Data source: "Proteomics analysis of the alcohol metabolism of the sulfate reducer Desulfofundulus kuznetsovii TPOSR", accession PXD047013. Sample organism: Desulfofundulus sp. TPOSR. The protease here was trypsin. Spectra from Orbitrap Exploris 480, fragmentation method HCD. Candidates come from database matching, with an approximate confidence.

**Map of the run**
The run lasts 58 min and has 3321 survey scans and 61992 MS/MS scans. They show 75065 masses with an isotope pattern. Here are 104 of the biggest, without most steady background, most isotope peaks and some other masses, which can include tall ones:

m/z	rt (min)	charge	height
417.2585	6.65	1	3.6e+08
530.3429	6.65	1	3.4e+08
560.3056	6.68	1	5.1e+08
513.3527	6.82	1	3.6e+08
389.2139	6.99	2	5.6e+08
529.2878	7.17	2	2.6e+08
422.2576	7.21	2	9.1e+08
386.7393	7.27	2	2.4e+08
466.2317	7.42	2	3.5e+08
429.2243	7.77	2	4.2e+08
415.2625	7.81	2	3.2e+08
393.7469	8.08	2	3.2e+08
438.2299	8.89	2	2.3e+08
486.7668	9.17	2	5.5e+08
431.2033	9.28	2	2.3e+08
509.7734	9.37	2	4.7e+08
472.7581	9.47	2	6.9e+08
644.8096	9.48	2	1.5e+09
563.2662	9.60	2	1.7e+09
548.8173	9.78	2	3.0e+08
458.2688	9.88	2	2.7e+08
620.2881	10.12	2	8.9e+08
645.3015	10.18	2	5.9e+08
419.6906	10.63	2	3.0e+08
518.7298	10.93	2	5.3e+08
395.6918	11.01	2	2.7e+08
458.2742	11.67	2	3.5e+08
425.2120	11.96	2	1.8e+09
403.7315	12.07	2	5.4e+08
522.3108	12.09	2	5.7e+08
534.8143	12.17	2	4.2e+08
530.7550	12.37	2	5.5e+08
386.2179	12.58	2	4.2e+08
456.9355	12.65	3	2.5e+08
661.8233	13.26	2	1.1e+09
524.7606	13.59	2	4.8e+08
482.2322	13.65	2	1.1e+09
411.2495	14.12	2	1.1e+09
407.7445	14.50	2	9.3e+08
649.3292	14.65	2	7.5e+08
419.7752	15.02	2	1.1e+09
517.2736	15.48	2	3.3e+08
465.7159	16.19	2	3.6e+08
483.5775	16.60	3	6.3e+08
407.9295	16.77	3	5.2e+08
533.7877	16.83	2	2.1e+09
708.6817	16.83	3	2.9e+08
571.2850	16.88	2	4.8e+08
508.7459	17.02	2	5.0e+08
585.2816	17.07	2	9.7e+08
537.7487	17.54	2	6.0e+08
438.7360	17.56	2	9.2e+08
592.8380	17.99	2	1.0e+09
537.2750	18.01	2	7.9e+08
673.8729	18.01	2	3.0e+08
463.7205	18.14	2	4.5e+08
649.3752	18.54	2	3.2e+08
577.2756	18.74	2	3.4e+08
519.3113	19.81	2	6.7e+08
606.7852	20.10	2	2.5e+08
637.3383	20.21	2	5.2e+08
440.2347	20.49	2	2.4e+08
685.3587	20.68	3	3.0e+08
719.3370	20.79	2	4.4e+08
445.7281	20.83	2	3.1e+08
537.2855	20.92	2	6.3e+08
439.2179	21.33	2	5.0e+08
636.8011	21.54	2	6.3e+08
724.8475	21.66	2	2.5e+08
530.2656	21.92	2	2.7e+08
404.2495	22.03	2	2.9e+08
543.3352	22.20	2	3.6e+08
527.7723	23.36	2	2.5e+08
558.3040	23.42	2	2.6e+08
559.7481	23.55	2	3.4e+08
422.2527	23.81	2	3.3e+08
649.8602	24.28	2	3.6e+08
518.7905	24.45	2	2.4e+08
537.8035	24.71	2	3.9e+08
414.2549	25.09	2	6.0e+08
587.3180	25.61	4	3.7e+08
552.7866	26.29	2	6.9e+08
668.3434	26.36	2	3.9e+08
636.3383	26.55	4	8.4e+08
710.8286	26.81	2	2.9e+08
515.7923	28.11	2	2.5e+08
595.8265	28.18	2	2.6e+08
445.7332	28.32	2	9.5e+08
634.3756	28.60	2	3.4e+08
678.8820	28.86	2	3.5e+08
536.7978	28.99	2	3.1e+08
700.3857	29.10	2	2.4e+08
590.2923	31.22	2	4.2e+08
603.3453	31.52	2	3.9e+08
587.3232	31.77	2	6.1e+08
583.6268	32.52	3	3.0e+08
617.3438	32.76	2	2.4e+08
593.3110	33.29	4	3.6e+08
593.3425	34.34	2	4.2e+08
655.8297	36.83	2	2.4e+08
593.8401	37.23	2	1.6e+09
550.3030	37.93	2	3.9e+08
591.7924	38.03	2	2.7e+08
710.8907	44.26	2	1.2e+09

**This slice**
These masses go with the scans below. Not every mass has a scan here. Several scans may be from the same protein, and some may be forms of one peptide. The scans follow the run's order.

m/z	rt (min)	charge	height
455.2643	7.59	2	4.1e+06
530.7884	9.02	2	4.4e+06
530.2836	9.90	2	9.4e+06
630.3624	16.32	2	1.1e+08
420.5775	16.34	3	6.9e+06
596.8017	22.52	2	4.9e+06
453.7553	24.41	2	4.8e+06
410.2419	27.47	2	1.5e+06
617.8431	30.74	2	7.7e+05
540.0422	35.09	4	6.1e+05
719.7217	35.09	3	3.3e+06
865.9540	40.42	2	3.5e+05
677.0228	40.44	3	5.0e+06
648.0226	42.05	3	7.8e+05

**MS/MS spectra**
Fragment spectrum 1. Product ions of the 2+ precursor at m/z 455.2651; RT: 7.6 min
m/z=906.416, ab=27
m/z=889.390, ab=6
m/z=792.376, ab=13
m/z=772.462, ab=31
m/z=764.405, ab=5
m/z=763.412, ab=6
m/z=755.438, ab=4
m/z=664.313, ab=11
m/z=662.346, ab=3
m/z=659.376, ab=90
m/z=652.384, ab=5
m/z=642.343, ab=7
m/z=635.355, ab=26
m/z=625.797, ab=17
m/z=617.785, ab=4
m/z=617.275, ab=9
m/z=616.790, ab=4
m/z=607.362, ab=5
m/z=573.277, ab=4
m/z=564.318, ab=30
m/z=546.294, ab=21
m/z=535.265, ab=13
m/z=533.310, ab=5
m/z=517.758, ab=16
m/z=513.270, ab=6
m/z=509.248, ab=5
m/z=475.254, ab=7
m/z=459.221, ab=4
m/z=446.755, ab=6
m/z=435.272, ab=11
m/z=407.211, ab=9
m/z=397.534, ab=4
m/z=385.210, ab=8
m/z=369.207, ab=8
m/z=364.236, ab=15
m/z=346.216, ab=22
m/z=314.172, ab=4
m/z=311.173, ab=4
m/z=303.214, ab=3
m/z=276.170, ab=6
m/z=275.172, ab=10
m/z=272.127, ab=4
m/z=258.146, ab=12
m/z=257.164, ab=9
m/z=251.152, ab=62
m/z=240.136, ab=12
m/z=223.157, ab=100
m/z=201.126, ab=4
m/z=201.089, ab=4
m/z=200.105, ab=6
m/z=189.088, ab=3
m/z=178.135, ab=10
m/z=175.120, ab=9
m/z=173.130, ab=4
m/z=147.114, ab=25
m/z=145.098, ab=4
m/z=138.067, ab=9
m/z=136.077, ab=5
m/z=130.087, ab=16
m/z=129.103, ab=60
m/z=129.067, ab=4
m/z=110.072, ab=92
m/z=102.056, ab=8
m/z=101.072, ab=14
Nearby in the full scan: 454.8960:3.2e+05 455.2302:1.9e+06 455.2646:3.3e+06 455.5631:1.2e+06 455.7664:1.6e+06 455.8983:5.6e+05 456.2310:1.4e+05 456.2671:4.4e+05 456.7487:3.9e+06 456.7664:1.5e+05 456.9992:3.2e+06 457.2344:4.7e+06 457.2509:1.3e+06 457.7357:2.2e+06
Possible peptides:
  HIIAEAQK [firm, 99%]
Source protein: Protein RecA (recA, A0A1M6B8S5, Desulfofundulus thermosubterraneus)
Identified fragments: [(101.072, "imm. Q"), (102.056, "imm. E"), (110.072, "imm. H"), (129.103, "y(1)-H2O"), (130.087, "y(1)-NH3"), (147.114, "y(1)"), (200.105, "int AQ"), (201.089, "int AE"), (223.157, "a(2)"), (251.152, "b(2)"), (257.164, "y(2)-H2O"), (258.146, "y(2)-NH3"), (272.127, "int AEA"), (275.172, "y(2)"), (314.172, "int IAE"), (364.236, "b(3)"), (385.210, "int IAEA"), (435.272, "b(4)"), (446.755, "precursor-NH3++"), (475.254, "y(4)"), (546.294, "y(5)"), (564.318, "b(5)"), (607.362, "a(6)"), (635.355, "b(6)"), (659.376, "y(6)"), (755.438, "y(7)-NH3"), (763.412, "b(7)"), (772.462, "y(7)")]

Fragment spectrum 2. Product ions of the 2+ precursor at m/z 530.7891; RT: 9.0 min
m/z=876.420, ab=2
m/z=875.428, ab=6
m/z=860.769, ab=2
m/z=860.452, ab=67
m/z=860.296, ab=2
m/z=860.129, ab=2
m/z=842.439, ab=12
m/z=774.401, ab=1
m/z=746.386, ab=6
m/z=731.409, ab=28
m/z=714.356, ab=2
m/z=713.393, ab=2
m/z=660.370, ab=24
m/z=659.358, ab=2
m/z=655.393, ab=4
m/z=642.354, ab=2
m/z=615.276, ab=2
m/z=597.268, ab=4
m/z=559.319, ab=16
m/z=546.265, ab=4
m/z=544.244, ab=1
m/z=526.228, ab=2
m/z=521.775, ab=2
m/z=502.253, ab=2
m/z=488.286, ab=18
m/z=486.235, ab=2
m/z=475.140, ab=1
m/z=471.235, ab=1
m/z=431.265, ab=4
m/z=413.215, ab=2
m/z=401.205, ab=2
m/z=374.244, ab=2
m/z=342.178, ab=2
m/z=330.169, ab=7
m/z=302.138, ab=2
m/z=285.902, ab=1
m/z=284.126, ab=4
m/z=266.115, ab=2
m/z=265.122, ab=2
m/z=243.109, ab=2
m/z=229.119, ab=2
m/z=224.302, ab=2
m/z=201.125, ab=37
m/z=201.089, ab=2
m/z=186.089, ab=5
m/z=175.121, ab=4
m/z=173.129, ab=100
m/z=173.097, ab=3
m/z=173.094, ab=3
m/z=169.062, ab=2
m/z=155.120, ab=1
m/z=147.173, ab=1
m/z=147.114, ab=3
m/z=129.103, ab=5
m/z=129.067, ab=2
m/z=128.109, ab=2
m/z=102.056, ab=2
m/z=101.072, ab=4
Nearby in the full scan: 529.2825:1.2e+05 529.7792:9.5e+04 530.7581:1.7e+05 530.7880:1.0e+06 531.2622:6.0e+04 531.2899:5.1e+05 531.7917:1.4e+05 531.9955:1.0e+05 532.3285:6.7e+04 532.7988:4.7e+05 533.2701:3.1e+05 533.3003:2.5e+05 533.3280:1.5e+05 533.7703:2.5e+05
Possible peptides:
  TVEATAGGGAVK [firm, 99%]
Source protein: Nucleoid-associated protein SAMN02745219_02096 (SAMN02745219_02096, A0A1M6HTV7, Desulfofundulus thermosubterraneus)
Identified fragments: [(101.072, "int AG-CO"), (102.056, "imm. E"), (129.067, "int AG"), (129.103, "y(1)-H2O"), (147.114, "y(1)"), (173.094, "int AT"), (173.129, "a(2)"), (186.089, "int AGG"), (201.089, "int EA"), (201.125, "b(2)"), (229.119, "int VE"), (243.109, "int AGGG"), (284.126, "int EAT-H2O"), (302.138, "int EAT"), (330.169, "b(3)"), (374.244, "y(4)"), (401.205, "b(4)"), (431.265, "y(5)"), (488.286, "y(6)"), (502.253, "b(5)"), (559.319, "y(7)"), (660.370, "y(8)"), (713.393, "y(9)-H2O"), (731.409, "y(9)"), (842.439, "y(10)-H2O"), (860.452, "y(10)")]

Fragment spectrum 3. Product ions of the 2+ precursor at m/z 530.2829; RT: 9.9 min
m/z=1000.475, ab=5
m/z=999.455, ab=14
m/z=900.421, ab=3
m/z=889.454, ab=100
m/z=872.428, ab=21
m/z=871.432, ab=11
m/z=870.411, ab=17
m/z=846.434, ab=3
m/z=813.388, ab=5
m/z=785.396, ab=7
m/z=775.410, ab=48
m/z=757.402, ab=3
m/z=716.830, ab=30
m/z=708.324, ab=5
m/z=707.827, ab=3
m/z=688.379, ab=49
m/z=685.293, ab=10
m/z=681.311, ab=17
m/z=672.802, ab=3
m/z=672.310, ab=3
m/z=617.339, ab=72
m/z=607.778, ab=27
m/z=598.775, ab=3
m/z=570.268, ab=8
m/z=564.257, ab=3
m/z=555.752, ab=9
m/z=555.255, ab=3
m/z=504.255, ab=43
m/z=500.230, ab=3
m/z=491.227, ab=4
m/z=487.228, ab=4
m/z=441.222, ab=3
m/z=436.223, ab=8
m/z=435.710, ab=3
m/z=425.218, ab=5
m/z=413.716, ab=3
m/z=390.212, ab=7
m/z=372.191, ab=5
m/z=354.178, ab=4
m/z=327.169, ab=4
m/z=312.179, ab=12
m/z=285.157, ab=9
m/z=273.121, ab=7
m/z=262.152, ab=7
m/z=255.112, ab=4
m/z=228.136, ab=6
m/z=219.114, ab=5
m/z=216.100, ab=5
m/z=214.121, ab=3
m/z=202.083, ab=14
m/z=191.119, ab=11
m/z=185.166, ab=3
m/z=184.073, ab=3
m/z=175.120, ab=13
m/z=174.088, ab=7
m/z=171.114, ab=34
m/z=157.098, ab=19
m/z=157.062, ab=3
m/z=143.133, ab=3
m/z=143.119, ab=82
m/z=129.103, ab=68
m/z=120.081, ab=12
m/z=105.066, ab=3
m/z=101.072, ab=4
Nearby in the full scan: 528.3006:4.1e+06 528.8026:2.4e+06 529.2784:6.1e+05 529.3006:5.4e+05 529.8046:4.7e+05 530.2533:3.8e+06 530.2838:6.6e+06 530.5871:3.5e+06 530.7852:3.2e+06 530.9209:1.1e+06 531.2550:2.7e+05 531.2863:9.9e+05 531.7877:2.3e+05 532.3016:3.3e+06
Possible peptides:
  AVNSALNQSR [firm, 99%]
Source protein: Nucleoid-associated protein SAMN02745219_02096 (SAMN02745219_02096, A0A1M6HTV7, Desulfofundulus thermosubterraneus)
Identified fragments: [(101.072, "imm. Q"), (143.119, "a(2)"), (171.114, "b(2)"), (174.088, "int NS-CO"), (175.120, "y(1)"), (184.073, "int NS-H2O"), (202.083, "int NS"), (214.121, "int VN"), (216.100, "int QS"), (228.136, "int LN"), (255.112, "int NSA-H2O"), (262.152, "y(2)"), (273.121, "int NSA"), (285.157, "b(3)"), (354.178, "b(4)-H2O"), (372.191, "b(4)"), (390.212, "y(3)"), (425.218, "b(5)-H2O"), (436.223, "y(8)-H2O++"), (487.228, "y(4)-NH3"), (504.255, "y(4)"), (617.339, "y(5)"), (688.379, "y(6)"), (757.402, "y(7)-H2O"), (775.410, "y(7)"), (872.428, "y(8)-NH3"), (889.454, "y(8)")]

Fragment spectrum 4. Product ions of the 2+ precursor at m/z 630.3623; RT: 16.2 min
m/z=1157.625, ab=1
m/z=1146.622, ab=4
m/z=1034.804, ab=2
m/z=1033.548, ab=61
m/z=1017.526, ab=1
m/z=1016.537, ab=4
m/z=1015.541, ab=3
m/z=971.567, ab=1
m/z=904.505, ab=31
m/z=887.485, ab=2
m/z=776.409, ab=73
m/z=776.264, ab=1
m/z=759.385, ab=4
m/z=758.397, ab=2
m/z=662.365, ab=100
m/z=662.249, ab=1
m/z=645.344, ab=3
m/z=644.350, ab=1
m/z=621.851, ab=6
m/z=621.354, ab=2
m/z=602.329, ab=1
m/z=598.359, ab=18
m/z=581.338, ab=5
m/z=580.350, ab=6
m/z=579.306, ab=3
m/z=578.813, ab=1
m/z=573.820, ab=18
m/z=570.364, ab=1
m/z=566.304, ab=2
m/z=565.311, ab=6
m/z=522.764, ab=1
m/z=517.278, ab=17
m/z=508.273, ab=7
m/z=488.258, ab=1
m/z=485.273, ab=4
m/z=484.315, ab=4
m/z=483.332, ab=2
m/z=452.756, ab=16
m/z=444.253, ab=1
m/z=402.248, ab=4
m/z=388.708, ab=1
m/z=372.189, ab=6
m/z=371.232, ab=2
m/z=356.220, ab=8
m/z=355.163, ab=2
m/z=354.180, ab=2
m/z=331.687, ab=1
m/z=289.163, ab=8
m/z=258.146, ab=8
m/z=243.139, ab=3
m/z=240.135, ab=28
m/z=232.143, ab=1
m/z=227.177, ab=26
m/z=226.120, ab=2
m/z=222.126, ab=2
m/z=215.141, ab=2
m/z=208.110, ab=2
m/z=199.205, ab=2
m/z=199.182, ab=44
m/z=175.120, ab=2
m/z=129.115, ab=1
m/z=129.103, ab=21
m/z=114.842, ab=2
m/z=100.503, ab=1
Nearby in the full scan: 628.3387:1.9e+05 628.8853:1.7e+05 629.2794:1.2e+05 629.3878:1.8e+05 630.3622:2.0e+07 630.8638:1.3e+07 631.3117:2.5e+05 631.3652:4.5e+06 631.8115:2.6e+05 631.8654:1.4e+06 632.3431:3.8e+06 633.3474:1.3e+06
Possible peptides:
  IIEKNPYLGGR [firm, 99%]
Source protein: Quinone-modifying oxidoreductase subunit QmoA (SAMN02745219_03059, A0A1M6L541, Desulfofundulus thermosubterraneus)
Identified fragments: [(129.115, "imm. R"), (175.120, "y(1)"), (199.182, "a(2)"), (227.177, "b(2)"), (232.143, "y(2)"), (240.135, "int EK-H2O"), (258.146, "int EK"), (289.163, "y(3)"), (331.687, "y(6)++"), (354.180, "int EKN-H2O"), (356.220, "b(3)"), (371.232, "int IEK"), (372.189, "int EKN"), (388.708, "y(7)++"), (402.248, "y(4)"), (452.756, "y(8)++"), (484.315, "b(4)"), (485.273, "int IEKN"), (508.273, "y(9)-H2O++"), (517.278, "y(9)++"), (565.311, "y(5)"), (570.364, "a(5)"), (573.820, "y(10)++"), (580.350, "b(5)-H2O"), (581.338, "b(5)-NH3"), (598.359, "b(5)"), (621.354, "precursor-H2O++"), (621.851, "precursor-NH3++"), (645.344, "y(6)-NH3"), (662.365, "y(6)"), (759.385, "y(7)-NH3"), (776.409, "y(7)"), (887.485, "y(8)-NH3"), (904.505, "y(8)"), (971.567, "b(8)"), (1015.541, "y(9)-H2O"), (1033.548, "y(9)")]

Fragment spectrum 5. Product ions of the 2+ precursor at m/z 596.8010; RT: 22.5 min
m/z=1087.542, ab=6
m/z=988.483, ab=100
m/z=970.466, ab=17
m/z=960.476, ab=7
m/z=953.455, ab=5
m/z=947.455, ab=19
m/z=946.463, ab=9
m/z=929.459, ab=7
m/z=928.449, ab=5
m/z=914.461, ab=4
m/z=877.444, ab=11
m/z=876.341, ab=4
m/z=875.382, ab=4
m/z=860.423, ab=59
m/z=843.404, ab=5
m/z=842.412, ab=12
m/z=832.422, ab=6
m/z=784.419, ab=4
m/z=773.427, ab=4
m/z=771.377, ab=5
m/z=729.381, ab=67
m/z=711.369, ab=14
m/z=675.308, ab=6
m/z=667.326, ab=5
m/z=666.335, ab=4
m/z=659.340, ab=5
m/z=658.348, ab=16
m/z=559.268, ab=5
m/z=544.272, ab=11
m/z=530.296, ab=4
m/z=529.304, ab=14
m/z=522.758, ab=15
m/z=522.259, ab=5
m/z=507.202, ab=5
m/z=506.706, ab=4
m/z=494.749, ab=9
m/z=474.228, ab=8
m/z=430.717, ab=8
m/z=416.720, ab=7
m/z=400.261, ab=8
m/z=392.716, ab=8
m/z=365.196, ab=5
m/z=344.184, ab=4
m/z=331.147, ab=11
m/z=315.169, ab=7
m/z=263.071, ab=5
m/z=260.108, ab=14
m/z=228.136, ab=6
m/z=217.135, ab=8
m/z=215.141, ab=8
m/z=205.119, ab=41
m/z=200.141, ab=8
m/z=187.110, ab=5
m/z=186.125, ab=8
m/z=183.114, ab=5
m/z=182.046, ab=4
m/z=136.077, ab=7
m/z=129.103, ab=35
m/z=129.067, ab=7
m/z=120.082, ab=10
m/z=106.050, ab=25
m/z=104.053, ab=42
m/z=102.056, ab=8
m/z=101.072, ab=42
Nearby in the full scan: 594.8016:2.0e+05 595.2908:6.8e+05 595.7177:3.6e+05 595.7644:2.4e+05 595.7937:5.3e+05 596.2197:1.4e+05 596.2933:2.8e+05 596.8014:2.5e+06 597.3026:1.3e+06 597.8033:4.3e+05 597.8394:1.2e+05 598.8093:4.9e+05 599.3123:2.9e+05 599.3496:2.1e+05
Possible peptides:
  GKTLEEAMQVS [firm, 99%]
Source protein: Nitrogen fixation protein NifU (SAMN02745219_02286, A0A1M6IDA3, Desulfofundulus thermosubterraneus)
Identified fragments: [(101.072, "imm. Q"), (102.056, "imm. E"), (104.053, "imm. M"), (106.050, "y(1)"), (186.125, "b(2)"), (187.110, "y(2)-H2O"), (200.141, "int QV-CO"), (205.119, "y(2)"), (215.141, "int TL"), (228.136, "int QV"), (260.108, "int MQ"), (315.169, "y(3)-H2O"), (331.147, "int AMQ"), (344.184, "int TLE"), (365.196, "b(7)++"), (400.261, "b(4)"), (430.717, "b(8)++"), (494.749, "b(9)++"), (529.304, "b(5)"), (544.272, "b(10)++"), (658.348, "b(6)"), (711.369, "b(7)-H2O"), (729.381, "b(7)"), (842.412, "b(8)-H2O"), (843.404, "b(8)-NH3"), (860.423, "b(8)"), (970.466, "b(9)-H2O"), (988.483, "b(9)"), (1087.542, "b(10)")]

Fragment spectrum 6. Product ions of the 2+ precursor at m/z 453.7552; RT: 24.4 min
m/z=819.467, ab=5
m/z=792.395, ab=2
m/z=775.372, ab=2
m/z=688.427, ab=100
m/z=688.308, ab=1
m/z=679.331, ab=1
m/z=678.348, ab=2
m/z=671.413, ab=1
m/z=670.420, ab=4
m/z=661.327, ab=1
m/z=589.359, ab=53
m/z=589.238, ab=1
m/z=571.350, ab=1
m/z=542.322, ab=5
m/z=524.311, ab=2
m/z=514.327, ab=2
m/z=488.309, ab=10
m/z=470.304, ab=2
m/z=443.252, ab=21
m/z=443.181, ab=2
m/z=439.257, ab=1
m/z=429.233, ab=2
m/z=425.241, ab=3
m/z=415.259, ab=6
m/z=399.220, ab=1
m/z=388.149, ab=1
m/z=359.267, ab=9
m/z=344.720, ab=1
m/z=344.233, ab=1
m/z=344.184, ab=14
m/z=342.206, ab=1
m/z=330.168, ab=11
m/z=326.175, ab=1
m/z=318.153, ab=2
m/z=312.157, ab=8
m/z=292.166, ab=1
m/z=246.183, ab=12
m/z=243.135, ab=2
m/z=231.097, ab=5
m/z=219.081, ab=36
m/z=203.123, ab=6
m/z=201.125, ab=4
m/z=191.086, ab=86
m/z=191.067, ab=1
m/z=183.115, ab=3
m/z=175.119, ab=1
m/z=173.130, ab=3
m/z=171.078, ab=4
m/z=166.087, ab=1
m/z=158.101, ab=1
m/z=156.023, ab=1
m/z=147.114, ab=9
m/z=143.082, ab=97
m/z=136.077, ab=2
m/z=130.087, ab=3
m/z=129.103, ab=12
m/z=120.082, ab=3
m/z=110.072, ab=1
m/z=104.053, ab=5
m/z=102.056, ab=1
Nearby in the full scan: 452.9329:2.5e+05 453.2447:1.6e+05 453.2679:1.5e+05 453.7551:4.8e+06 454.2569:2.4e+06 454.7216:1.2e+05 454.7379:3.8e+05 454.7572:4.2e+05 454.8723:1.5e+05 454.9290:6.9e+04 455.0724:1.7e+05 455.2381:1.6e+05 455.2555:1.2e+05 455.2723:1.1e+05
Possible peptides:
  SMVTELVK [firm, 99%]
Source protein: Nitrogen fixation protein NifU (SAMN02745219_02286, A0A1M6IDA3, Desulfofundulus thermosubterraneus)
Identified fragments: [(102.056, "imm. E"), (104.053, "imm. M"), (129.103, "y(1)-H2O"), (130.087, "y(1)-NH3"), (147.114, "y(1)"), (173.130, "int VT-CO"), (183.115, "int VT-H2O"), (191.086, "a(2)"), (201.125, "int VT"), (219.081, "b(2)"), (231.097, "int TE"), (243.135, "int EL"), (246.183, "y(2)"), (312.157, "int VTE-H2O"), (318.153, "b(3)"), (326.175, "int TEL-H2O"), (330.168, "int VTE"), (342.206, "int ELV"), (344.184, "int TEL"), (344.720, "y(6)++"), (359.267, "y(3)"), (443.252, "int VTEL"), (470.304, "y(4)-H2O"), (488.309, "y(4)"), (571.350, "y(5)-H2O"), (589.359, "y(5)"), (661.327, "b(6)"), (670.420, "y(6)-H2O"), (688.427, "y(6)"), (819.467, "y(7)")]

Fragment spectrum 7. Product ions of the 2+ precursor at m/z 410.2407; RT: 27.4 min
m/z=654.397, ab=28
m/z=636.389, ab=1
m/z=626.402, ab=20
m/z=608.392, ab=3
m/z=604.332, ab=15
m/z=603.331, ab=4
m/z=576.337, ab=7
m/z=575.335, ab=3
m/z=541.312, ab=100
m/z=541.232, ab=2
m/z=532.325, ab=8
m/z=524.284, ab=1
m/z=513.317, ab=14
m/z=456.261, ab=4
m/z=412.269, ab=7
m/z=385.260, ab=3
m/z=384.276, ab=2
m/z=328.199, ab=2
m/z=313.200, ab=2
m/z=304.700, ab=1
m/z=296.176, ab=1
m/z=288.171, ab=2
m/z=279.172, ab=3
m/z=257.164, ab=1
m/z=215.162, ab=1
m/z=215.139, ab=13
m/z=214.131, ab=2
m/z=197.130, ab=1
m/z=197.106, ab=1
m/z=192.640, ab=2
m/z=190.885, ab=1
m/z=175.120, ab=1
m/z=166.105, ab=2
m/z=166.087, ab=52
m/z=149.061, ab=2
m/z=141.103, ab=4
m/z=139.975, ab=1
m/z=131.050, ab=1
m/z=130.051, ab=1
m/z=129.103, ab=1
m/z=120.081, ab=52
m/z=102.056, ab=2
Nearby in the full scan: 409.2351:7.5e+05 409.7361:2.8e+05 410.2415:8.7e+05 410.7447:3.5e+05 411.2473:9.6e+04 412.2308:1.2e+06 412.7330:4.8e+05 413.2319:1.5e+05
Possible peptides:
  GRVVEIF [firm, 98%]
Source protein: Protein RecA (recA, A0A1M6B8S5, Desulfofundulus thermosubterraneus)
Identified fragments: [(102.056, "imm. E"), (120.081, "imm. F"), (166.087, "y(1)"), (197.106, "b(2)-NH3"), (214.131, "b(2)"), (279.172, "y(2)"), (296.176, "b(3)-NH3"), (313.200, "b(3)"), (384.276, "a(4)"), (412.269, "b(4)"), (513.317, "a(5)"), (524.284, "b(5)-NH3"), (541.312, "b(5)"), (626.402, "a(6)"), (636.389, "b(6)-H2O"), (654.397, "b(6)")]

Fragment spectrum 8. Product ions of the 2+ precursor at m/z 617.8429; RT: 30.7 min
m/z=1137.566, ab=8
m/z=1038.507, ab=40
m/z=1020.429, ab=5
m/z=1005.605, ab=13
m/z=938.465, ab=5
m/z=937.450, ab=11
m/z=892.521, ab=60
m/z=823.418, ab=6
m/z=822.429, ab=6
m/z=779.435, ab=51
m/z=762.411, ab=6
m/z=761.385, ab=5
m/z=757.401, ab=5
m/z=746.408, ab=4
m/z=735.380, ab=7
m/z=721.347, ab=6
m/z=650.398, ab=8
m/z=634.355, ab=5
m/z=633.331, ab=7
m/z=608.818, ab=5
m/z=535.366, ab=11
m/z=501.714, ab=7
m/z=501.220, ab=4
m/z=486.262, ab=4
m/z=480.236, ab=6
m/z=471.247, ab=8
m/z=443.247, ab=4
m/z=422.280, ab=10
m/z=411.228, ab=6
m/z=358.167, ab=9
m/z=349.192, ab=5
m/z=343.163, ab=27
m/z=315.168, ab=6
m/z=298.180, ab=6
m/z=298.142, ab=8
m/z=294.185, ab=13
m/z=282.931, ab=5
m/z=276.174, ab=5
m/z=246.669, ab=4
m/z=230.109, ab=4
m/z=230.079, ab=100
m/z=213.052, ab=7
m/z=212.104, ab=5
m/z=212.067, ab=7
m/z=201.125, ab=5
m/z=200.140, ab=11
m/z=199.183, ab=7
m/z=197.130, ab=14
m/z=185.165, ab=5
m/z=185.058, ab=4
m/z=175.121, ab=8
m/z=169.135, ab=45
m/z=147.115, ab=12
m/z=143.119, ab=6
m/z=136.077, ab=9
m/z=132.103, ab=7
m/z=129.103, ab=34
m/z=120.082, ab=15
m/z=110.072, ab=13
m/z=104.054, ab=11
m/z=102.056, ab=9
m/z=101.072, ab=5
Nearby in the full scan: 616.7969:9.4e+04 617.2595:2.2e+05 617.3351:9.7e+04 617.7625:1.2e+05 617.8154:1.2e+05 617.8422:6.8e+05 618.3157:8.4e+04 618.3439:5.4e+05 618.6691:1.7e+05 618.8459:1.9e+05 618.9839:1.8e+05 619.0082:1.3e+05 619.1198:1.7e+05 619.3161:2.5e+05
Possible peptides:
  DNIIEDIKFK [firm, 99%]
Source protein: Nitrogen fixation protein NifU (SAMN02745219_02286, A0A1M6IDA3, Desulfofundulus thermosubterraneus)
Identified fragments: [(102.056, "imm. E"), (120.082, "imm. F"), (129.103, "y(1)-H2O"), (147.115, "y(1)"), (212.067, "b(2)-H2O"), (213.052, "b(2)-NH3"), (230.079, "b(2)"), (276.174, "y(2)-H2O"), (294.185, "y(2)"), (315.168, "a(3)"), (343.163, "b(3)"), (422.280, "y(3)"), (471.247, "b(8)++"), (486.262, "int EDIK"), (535.366, "y(4)"), (650.398, "y(5)"), (762.411, "y(6)-NH3"), (779.435, "y(6)"), (892.521, "y(7)"), (1005.605, "y(8)")]

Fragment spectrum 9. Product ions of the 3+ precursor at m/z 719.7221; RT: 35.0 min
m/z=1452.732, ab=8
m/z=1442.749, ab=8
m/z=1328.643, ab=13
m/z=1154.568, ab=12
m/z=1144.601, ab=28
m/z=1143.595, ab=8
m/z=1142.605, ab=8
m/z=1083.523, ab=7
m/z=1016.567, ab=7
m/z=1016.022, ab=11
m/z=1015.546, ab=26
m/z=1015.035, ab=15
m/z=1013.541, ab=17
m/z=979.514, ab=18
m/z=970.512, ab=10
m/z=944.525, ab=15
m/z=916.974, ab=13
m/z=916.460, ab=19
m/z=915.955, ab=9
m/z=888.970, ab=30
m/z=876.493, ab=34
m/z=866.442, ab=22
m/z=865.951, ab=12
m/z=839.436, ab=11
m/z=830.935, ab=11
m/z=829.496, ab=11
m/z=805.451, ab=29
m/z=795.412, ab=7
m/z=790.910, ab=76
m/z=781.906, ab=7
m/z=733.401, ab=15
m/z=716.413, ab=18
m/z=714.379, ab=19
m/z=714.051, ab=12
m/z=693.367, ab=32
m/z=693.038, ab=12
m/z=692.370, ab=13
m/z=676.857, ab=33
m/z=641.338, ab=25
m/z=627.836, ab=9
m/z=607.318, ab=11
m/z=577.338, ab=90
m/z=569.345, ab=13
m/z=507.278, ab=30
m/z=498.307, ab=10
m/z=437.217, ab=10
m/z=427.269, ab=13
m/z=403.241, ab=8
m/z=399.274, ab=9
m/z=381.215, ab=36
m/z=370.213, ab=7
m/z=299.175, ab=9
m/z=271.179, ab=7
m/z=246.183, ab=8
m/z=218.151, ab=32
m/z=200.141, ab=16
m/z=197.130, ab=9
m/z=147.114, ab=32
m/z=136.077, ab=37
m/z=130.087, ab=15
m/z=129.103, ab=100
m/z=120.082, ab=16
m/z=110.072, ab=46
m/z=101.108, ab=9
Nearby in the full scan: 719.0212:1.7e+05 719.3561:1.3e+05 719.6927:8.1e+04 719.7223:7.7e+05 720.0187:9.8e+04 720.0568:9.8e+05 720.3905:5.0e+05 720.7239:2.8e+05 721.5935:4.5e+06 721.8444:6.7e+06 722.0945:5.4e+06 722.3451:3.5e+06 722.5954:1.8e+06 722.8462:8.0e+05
Possible peptides:
  KAGGIAAFIDAEHALDPVYAK [firm, 99%]
Source protein: Protein RecA (recA, A0A1M6B8S5, Desulfofundulus thermosubterraneus)
Identified fragments: [(101.108, "a(1)"), (110.072, "imm. H"), (120.082, "imm. F"), (129.103, "y(1)-H2O"), (130.087, "y(1)-NH3"), (136.077, "imm. Y"), (147.114, "y(1)"), (197.130, "int PV"), (200.141, "b(2)"), (218.151, "y(2)"), (299.175, "int AGGI"), (381.215, "y(3)"), (399.274, "a(5)"), (427.269, "b(5)"), (437.217, "int HALD"), (498.307, "b(6)"), (507.278, "y(9)++"), (569.345, "b(7)"), (577.338, "y(5)"), (607.318, "y(11)++"), (641.338, "b(13)++"), (676.857, "b(14)++"), (692.370, "y(6)"), (714.051, "precursor-NH3+++"), (714.379, "precursor-NH3+++ isotope"), (716.413, "b(8)"), (733.401, "b(15)++"), (781.906, "b(16)-H2O++"), (790.910, "b(16)++"), (805.451, "y(7)"), (829.496, "b(9)"), (830.935, "b(17)-NH3++"), (839.436, "b(17)++"), (865.951, "y(16)++"), (876.493, "y(8)"), (888.970, "b(18)++"), (944.525, "b(10)"), (970.512, "b(19)++"), (979.514, "y(19)++"), (1013.541, "y(9)"), (1015.035, "y(20)++"), (1015.546, "b(11)"), (1142.605, "y(10)"), (1144.601, "b(12)"), (1328.643, "y(12)")]

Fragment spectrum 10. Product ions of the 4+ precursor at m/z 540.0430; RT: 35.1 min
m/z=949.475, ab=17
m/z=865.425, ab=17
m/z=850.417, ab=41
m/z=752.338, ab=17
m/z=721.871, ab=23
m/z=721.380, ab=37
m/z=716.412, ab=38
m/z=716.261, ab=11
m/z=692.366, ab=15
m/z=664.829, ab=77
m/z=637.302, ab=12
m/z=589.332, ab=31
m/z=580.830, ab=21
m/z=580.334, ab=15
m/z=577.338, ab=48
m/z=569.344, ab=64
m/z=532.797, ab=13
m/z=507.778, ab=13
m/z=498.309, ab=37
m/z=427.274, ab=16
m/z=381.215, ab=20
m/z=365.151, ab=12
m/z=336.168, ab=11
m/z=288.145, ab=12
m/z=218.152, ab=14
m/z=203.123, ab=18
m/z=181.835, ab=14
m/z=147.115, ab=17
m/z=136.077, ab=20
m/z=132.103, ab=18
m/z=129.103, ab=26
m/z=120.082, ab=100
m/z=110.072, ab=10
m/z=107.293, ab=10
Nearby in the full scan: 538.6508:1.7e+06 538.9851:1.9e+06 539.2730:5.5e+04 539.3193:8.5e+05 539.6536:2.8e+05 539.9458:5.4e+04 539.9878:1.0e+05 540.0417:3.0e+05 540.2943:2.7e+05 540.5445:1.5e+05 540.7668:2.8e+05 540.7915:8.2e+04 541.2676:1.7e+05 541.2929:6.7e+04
The same neutral mass as scan 9, at another charge and at about the same time. The peaks in common include scan 9's b(6), b(7), b(8), y(1), y(2), y(3), y(5) and y(6).
Possible peptides:
  KAGGIAAFIDAEHALDPVYAK [firm, 99%]
Source protein: Protein RecA (recA, A0A1M6B8S5, Desulfofundulus thermosubterraneus)
Identified fragments: [(110.072, "imm. H"), (120.082, "imm. F"), (129.103, "y(1)-H2O"), (136.077, "imm. Y"), (147.115, "y(1)"), (218.152, "y(2)"), (381.215, "y(3)"), (427.274, "b(5)"), (498.309, "b(6)"), (569.344, "b(7)"), (577.338, "y(5)"), (664.829, "y(12)++"), (692.366, "y(6)"), (716.412, "b(8)"), (721.380, "y(13)++")]

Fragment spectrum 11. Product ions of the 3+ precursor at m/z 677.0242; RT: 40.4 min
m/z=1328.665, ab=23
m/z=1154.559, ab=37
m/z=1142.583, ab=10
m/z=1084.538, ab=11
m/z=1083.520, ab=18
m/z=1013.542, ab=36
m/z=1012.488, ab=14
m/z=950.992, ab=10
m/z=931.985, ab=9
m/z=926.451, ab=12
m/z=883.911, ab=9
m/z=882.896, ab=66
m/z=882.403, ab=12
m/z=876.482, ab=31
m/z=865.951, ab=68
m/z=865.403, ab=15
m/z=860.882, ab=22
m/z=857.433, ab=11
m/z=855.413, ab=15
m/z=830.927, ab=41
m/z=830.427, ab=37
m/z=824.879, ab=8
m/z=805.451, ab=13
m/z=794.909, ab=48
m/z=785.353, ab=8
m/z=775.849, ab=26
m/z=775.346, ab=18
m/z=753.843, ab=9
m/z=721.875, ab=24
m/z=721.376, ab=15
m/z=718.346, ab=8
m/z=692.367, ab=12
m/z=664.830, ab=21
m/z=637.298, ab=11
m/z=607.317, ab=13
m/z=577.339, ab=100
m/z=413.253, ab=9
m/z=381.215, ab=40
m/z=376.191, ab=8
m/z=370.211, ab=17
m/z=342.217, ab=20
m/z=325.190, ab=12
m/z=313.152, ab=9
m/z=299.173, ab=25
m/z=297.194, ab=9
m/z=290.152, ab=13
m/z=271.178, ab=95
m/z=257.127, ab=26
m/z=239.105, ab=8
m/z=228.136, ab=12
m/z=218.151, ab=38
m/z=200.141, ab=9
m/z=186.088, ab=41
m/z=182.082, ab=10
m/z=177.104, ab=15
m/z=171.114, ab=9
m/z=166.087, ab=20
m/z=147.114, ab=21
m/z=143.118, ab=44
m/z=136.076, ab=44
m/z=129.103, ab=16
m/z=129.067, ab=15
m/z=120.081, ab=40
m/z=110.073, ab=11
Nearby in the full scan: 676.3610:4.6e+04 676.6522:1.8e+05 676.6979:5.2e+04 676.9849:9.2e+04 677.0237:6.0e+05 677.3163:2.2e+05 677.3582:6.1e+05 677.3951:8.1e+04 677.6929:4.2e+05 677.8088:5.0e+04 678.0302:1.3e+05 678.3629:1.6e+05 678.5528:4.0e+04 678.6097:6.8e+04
Compared with scan 10, this peptide measures about 128.09 Da lighter. Shared peaks include that scan's y(1), y(2), y(3), y(5), y(6), y(12)++ and y(13)++. Shifted by that mass: that scan's b(5) to 299.173 (b(4) here), b(6) to 370.211 (b(5) here).
Possible peptides:
  AGGIAAFIDAEHALDPVYAK [firm, 99%]
Source protein: Protein RecA (recA, A0A1M6B8S5, Desulfofundulus thermosubterraneus)
Identified fragments: [(110.073, "imm. H"), (120.081, "imm. F"), (129.067, "b(2)"), (129.103, "y(1)-H2O"), (136.076, "imm. Y"), (143.118, "int GI-CO"), (147.114, "y(1)"), (171.114, "int GI"), (186.088, "b(3)"), (200.141, "y(2)-H2O"), (218.151, "y(2)"), (228.136, "int GGI"), (271.178, "a(4)"), (290.152, "int AAF"), (299.173, "b(4)"), (342.217, "a(5)"), (370.211, "b(5)"), (376.191, "int FID"), (381.215, "y(3)"), (577.339, "y(5)"), (607.317, "y(11)++"), (664.830, "y(12)++"), (692.367, "y(6)"), (721.376, "y(13)++"), (721.875, "y(13)++ isotope"), (794.909, "y(14)++"), (805.451, "y(7)"), (830.427, "y(15)++"), (830.927, "y(15)++ isotope"), (857.433, "y(16)-NH3++"), (865.951, "y(16)++"), (876.482, "y(8)"), (950.992, "y(18)++"), (1013.542, "y(9)"), (1142.583, "y(10)"), (1328.665, "y(12)")]

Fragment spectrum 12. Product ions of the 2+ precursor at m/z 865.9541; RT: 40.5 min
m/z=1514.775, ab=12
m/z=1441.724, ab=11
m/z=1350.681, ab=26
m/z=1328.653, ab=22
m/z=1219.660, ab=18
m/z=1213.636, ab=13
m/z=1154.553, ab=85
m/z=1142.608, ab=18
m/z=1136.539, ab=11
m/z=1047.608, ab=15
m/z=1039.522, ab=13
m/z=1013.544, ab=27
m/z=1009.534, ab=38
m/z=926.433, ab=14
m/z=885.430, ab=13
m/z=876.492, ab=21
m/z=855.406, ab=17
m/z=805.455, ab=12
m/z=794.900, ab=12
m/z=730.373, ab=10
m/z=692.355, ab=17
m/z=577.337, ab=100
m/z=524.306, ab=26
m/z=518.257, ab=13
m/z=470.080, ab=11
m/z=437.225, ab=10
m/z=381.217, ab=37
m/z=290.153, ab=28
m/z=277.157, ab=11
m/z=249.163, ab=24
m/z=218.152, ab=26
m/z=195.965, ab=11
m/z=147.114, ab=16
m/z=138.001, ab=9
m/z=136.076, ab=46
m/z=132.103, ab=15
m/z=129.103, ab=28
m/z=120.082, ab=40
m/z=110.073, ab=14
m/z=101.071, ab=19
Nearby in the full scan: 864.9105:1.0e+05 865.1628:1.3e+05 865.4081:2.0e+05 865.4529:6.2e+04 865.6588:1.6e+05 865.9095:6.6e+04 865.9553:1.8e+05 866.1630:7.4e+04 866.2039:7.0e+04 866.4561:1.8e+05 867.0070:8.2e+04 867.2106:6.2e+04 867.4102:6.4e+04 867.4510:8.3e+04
Compared with scan 11, this peptide measures about 298.16 Da lighter. The two peak together, so the shorter may have broken off the longer in the ion source. The peaks in common include that scan's y(3), y(5), y(6), y(7), y(8), y(9), y(12) and y(14)++.
Possible peptides:
  AAFIDAEHALDPVYAK [good, 90%]
Source protein: Protein RecA (recA, A0A1M6B8S5, Desulfofundulus thermosubterraneus)
Identified fragments: [(110.073, "imm. H"), (120.082, "imm. F"), (129.103, "y(1)-H2O"), (136.076, "imm. Y"), (147.114, "y(1)"), (218.152, "y(2)"), (290.153, "b(3)"), (381.217, "y(3)"), (518.257, "b(5)"), (577.337, "y(5)"), (692.355, "y(6)"), (794.900, "y(14)++"), (805.455, "y(7)"), (855.406, "b(8)"), (876.492, "y(8)"), (926.433, "b(9)"), (1013.544, "y(9)"), (1039.522, "b(10)"), (1136.539, "b(11)-H2O"), (1154.553, "b(11)"), (1213.636, "y(11)"), (1328.653, "y(12)"), (1350.681, "b(13)"), (1441.724, "y(13)")]

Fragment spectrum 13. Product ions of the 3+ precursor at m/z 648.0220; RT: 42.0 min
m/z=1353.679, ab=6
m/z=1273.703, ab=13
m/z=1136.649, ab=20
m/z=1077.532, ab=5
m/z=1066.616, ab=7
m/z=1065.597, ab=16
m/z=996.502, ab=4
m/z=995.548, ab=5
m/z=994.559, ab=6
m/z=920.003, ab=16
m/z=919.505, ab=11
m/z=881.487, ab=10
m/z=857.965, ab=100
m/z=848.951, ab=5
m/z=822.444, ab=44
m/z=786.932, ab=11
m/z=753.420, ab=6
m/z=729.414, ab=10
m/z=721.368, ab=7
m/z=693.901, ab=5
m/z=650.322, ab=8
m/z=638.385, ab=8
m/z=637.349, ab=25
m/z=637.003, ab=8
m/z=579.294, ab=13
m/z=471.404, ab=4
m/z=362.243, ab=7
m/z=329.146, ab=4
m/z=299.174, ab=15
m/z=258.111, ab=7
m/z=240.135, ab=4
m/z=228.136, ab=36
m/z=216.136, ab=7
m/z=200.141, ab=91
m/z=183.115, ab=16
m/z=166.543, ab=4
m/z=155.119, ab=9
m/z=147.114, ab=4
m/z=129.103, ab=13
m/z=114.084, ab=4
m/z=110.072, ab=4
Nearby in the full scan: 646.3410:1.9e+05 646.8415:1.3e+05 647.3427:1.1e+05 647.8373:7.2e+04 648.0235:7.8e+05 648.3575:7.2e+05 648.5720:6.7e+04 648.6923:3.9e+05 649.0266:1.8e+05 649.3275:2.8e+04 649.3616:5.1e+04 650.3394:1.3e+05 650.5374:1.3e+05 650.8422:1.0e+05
Possible peptides:
  NLAADALHAAIQDYLSKK [firm, 99%]
Source protein: Nitrogen fixation protein NifU (SAMN02745219_02286, A0A1M6IDA3, Desulfofundulus thermosubterraneus)
Identified fragments: [(110.072, "imm. H"), (129.103, "y(1)-H2O"), (147.114, "y(1)"), (200.141, "a(2)"), (216.136, "int SK"), (228.136, "b(2)"), (258.111, "int AAD"), (299.174, "b(3)"), (329.146, "int AADA"), (362.243, "y(3)"), (637.349, "y(11)++"), (638.385, "y(5)"), (693.901, "y(12)++"), (729.414, "y(13)++"), (753.420, "y(6)"), (786.932, "y(14)++"), (822.444, "y(15)++"), (848.951, "y(16)-H2O++"), (857.965, "y(16)++"), (881.487, "y(7)"), (994.559, "y(8)"), (1065.597, "y(9)"), (1136.649, "y(10)"), (1273.703, "y(11)")]

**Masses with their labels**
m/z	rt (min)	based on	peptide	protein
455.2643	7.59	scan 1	HIIAEAQK	recA
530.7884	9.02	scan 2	TVEATAGGGAVK	Nucleoid-associated protein SAMN02745219_02096 (A0A1M6HTV7)
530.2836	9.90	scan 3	AVNSALNQSR	Nucleoid-associated protein SAMN02745219_02096 (A0A1M6HTV7)
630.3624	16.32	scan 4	IIEKNPYLGGR	Quinone-modifying oxidoreductase subunit QmoA (A0A1M6L541)
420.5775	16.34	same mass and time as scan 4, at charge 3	IIEKNPYLGGR	Quinone-modifying oxidoreductase subunit QmoA (A0A1M6L541)
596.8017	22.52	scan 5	GKTLEEAMQVS	Nitrogen fixation protein NifU (A0A1M6IDA3)
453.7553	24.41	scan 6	SMVTELVK	Nitrogen fixation protein NifU (A0A1M6IDA3)
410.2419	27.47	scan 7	GRVVEIF	recA
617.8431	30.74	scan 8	DNIIEDIKFK	Nitrogen fixation protein NifU (A0A1M6IDA3)
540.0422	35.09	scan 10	KAGGIAAFIDAEHALDPVYAK	recA
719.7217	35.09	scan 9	KAGGIAAFIDAEHALDPVYAK	recA
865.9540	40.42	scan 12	AAFIDAEHALDPVYAK	recA
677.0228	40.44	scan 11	AGGIAAFIDAEHALDPVYAK	recA
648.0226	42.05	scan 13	NLAADALHAAIQDYLSKK	Nitrogen fixation protein NifU (A0A1M6IDA3)

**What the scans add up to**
- Scans 1, 7, 9, 10, 11 and 12: 5 peptides of Protein RecA (recA, A0A1M6B8S5, Desulfofundulus thermosubterraneus). These scans cover residues 73-79 and 92-119 of its 358 residues.
- Scans 2 and 3: 2 peptides of Nucleoid-associated protein SAMN02745219_02096 (SAMN02745219_02096, A0A1M6HTV7, Desulfofundulus thermosubterraneus). These scans cover residues 31-42 and 76-85 of its 105 residues.
- Scans 5, 6, 8 and 13: 4 peptides of Nitrogen fixation protein NifU (SAMN02745219_02286, A0A1M6IDA3, Desulfofundulus thermosubterraneus). These scans cover residues 45-54, 66-84 and 104-121 of its 125 residues.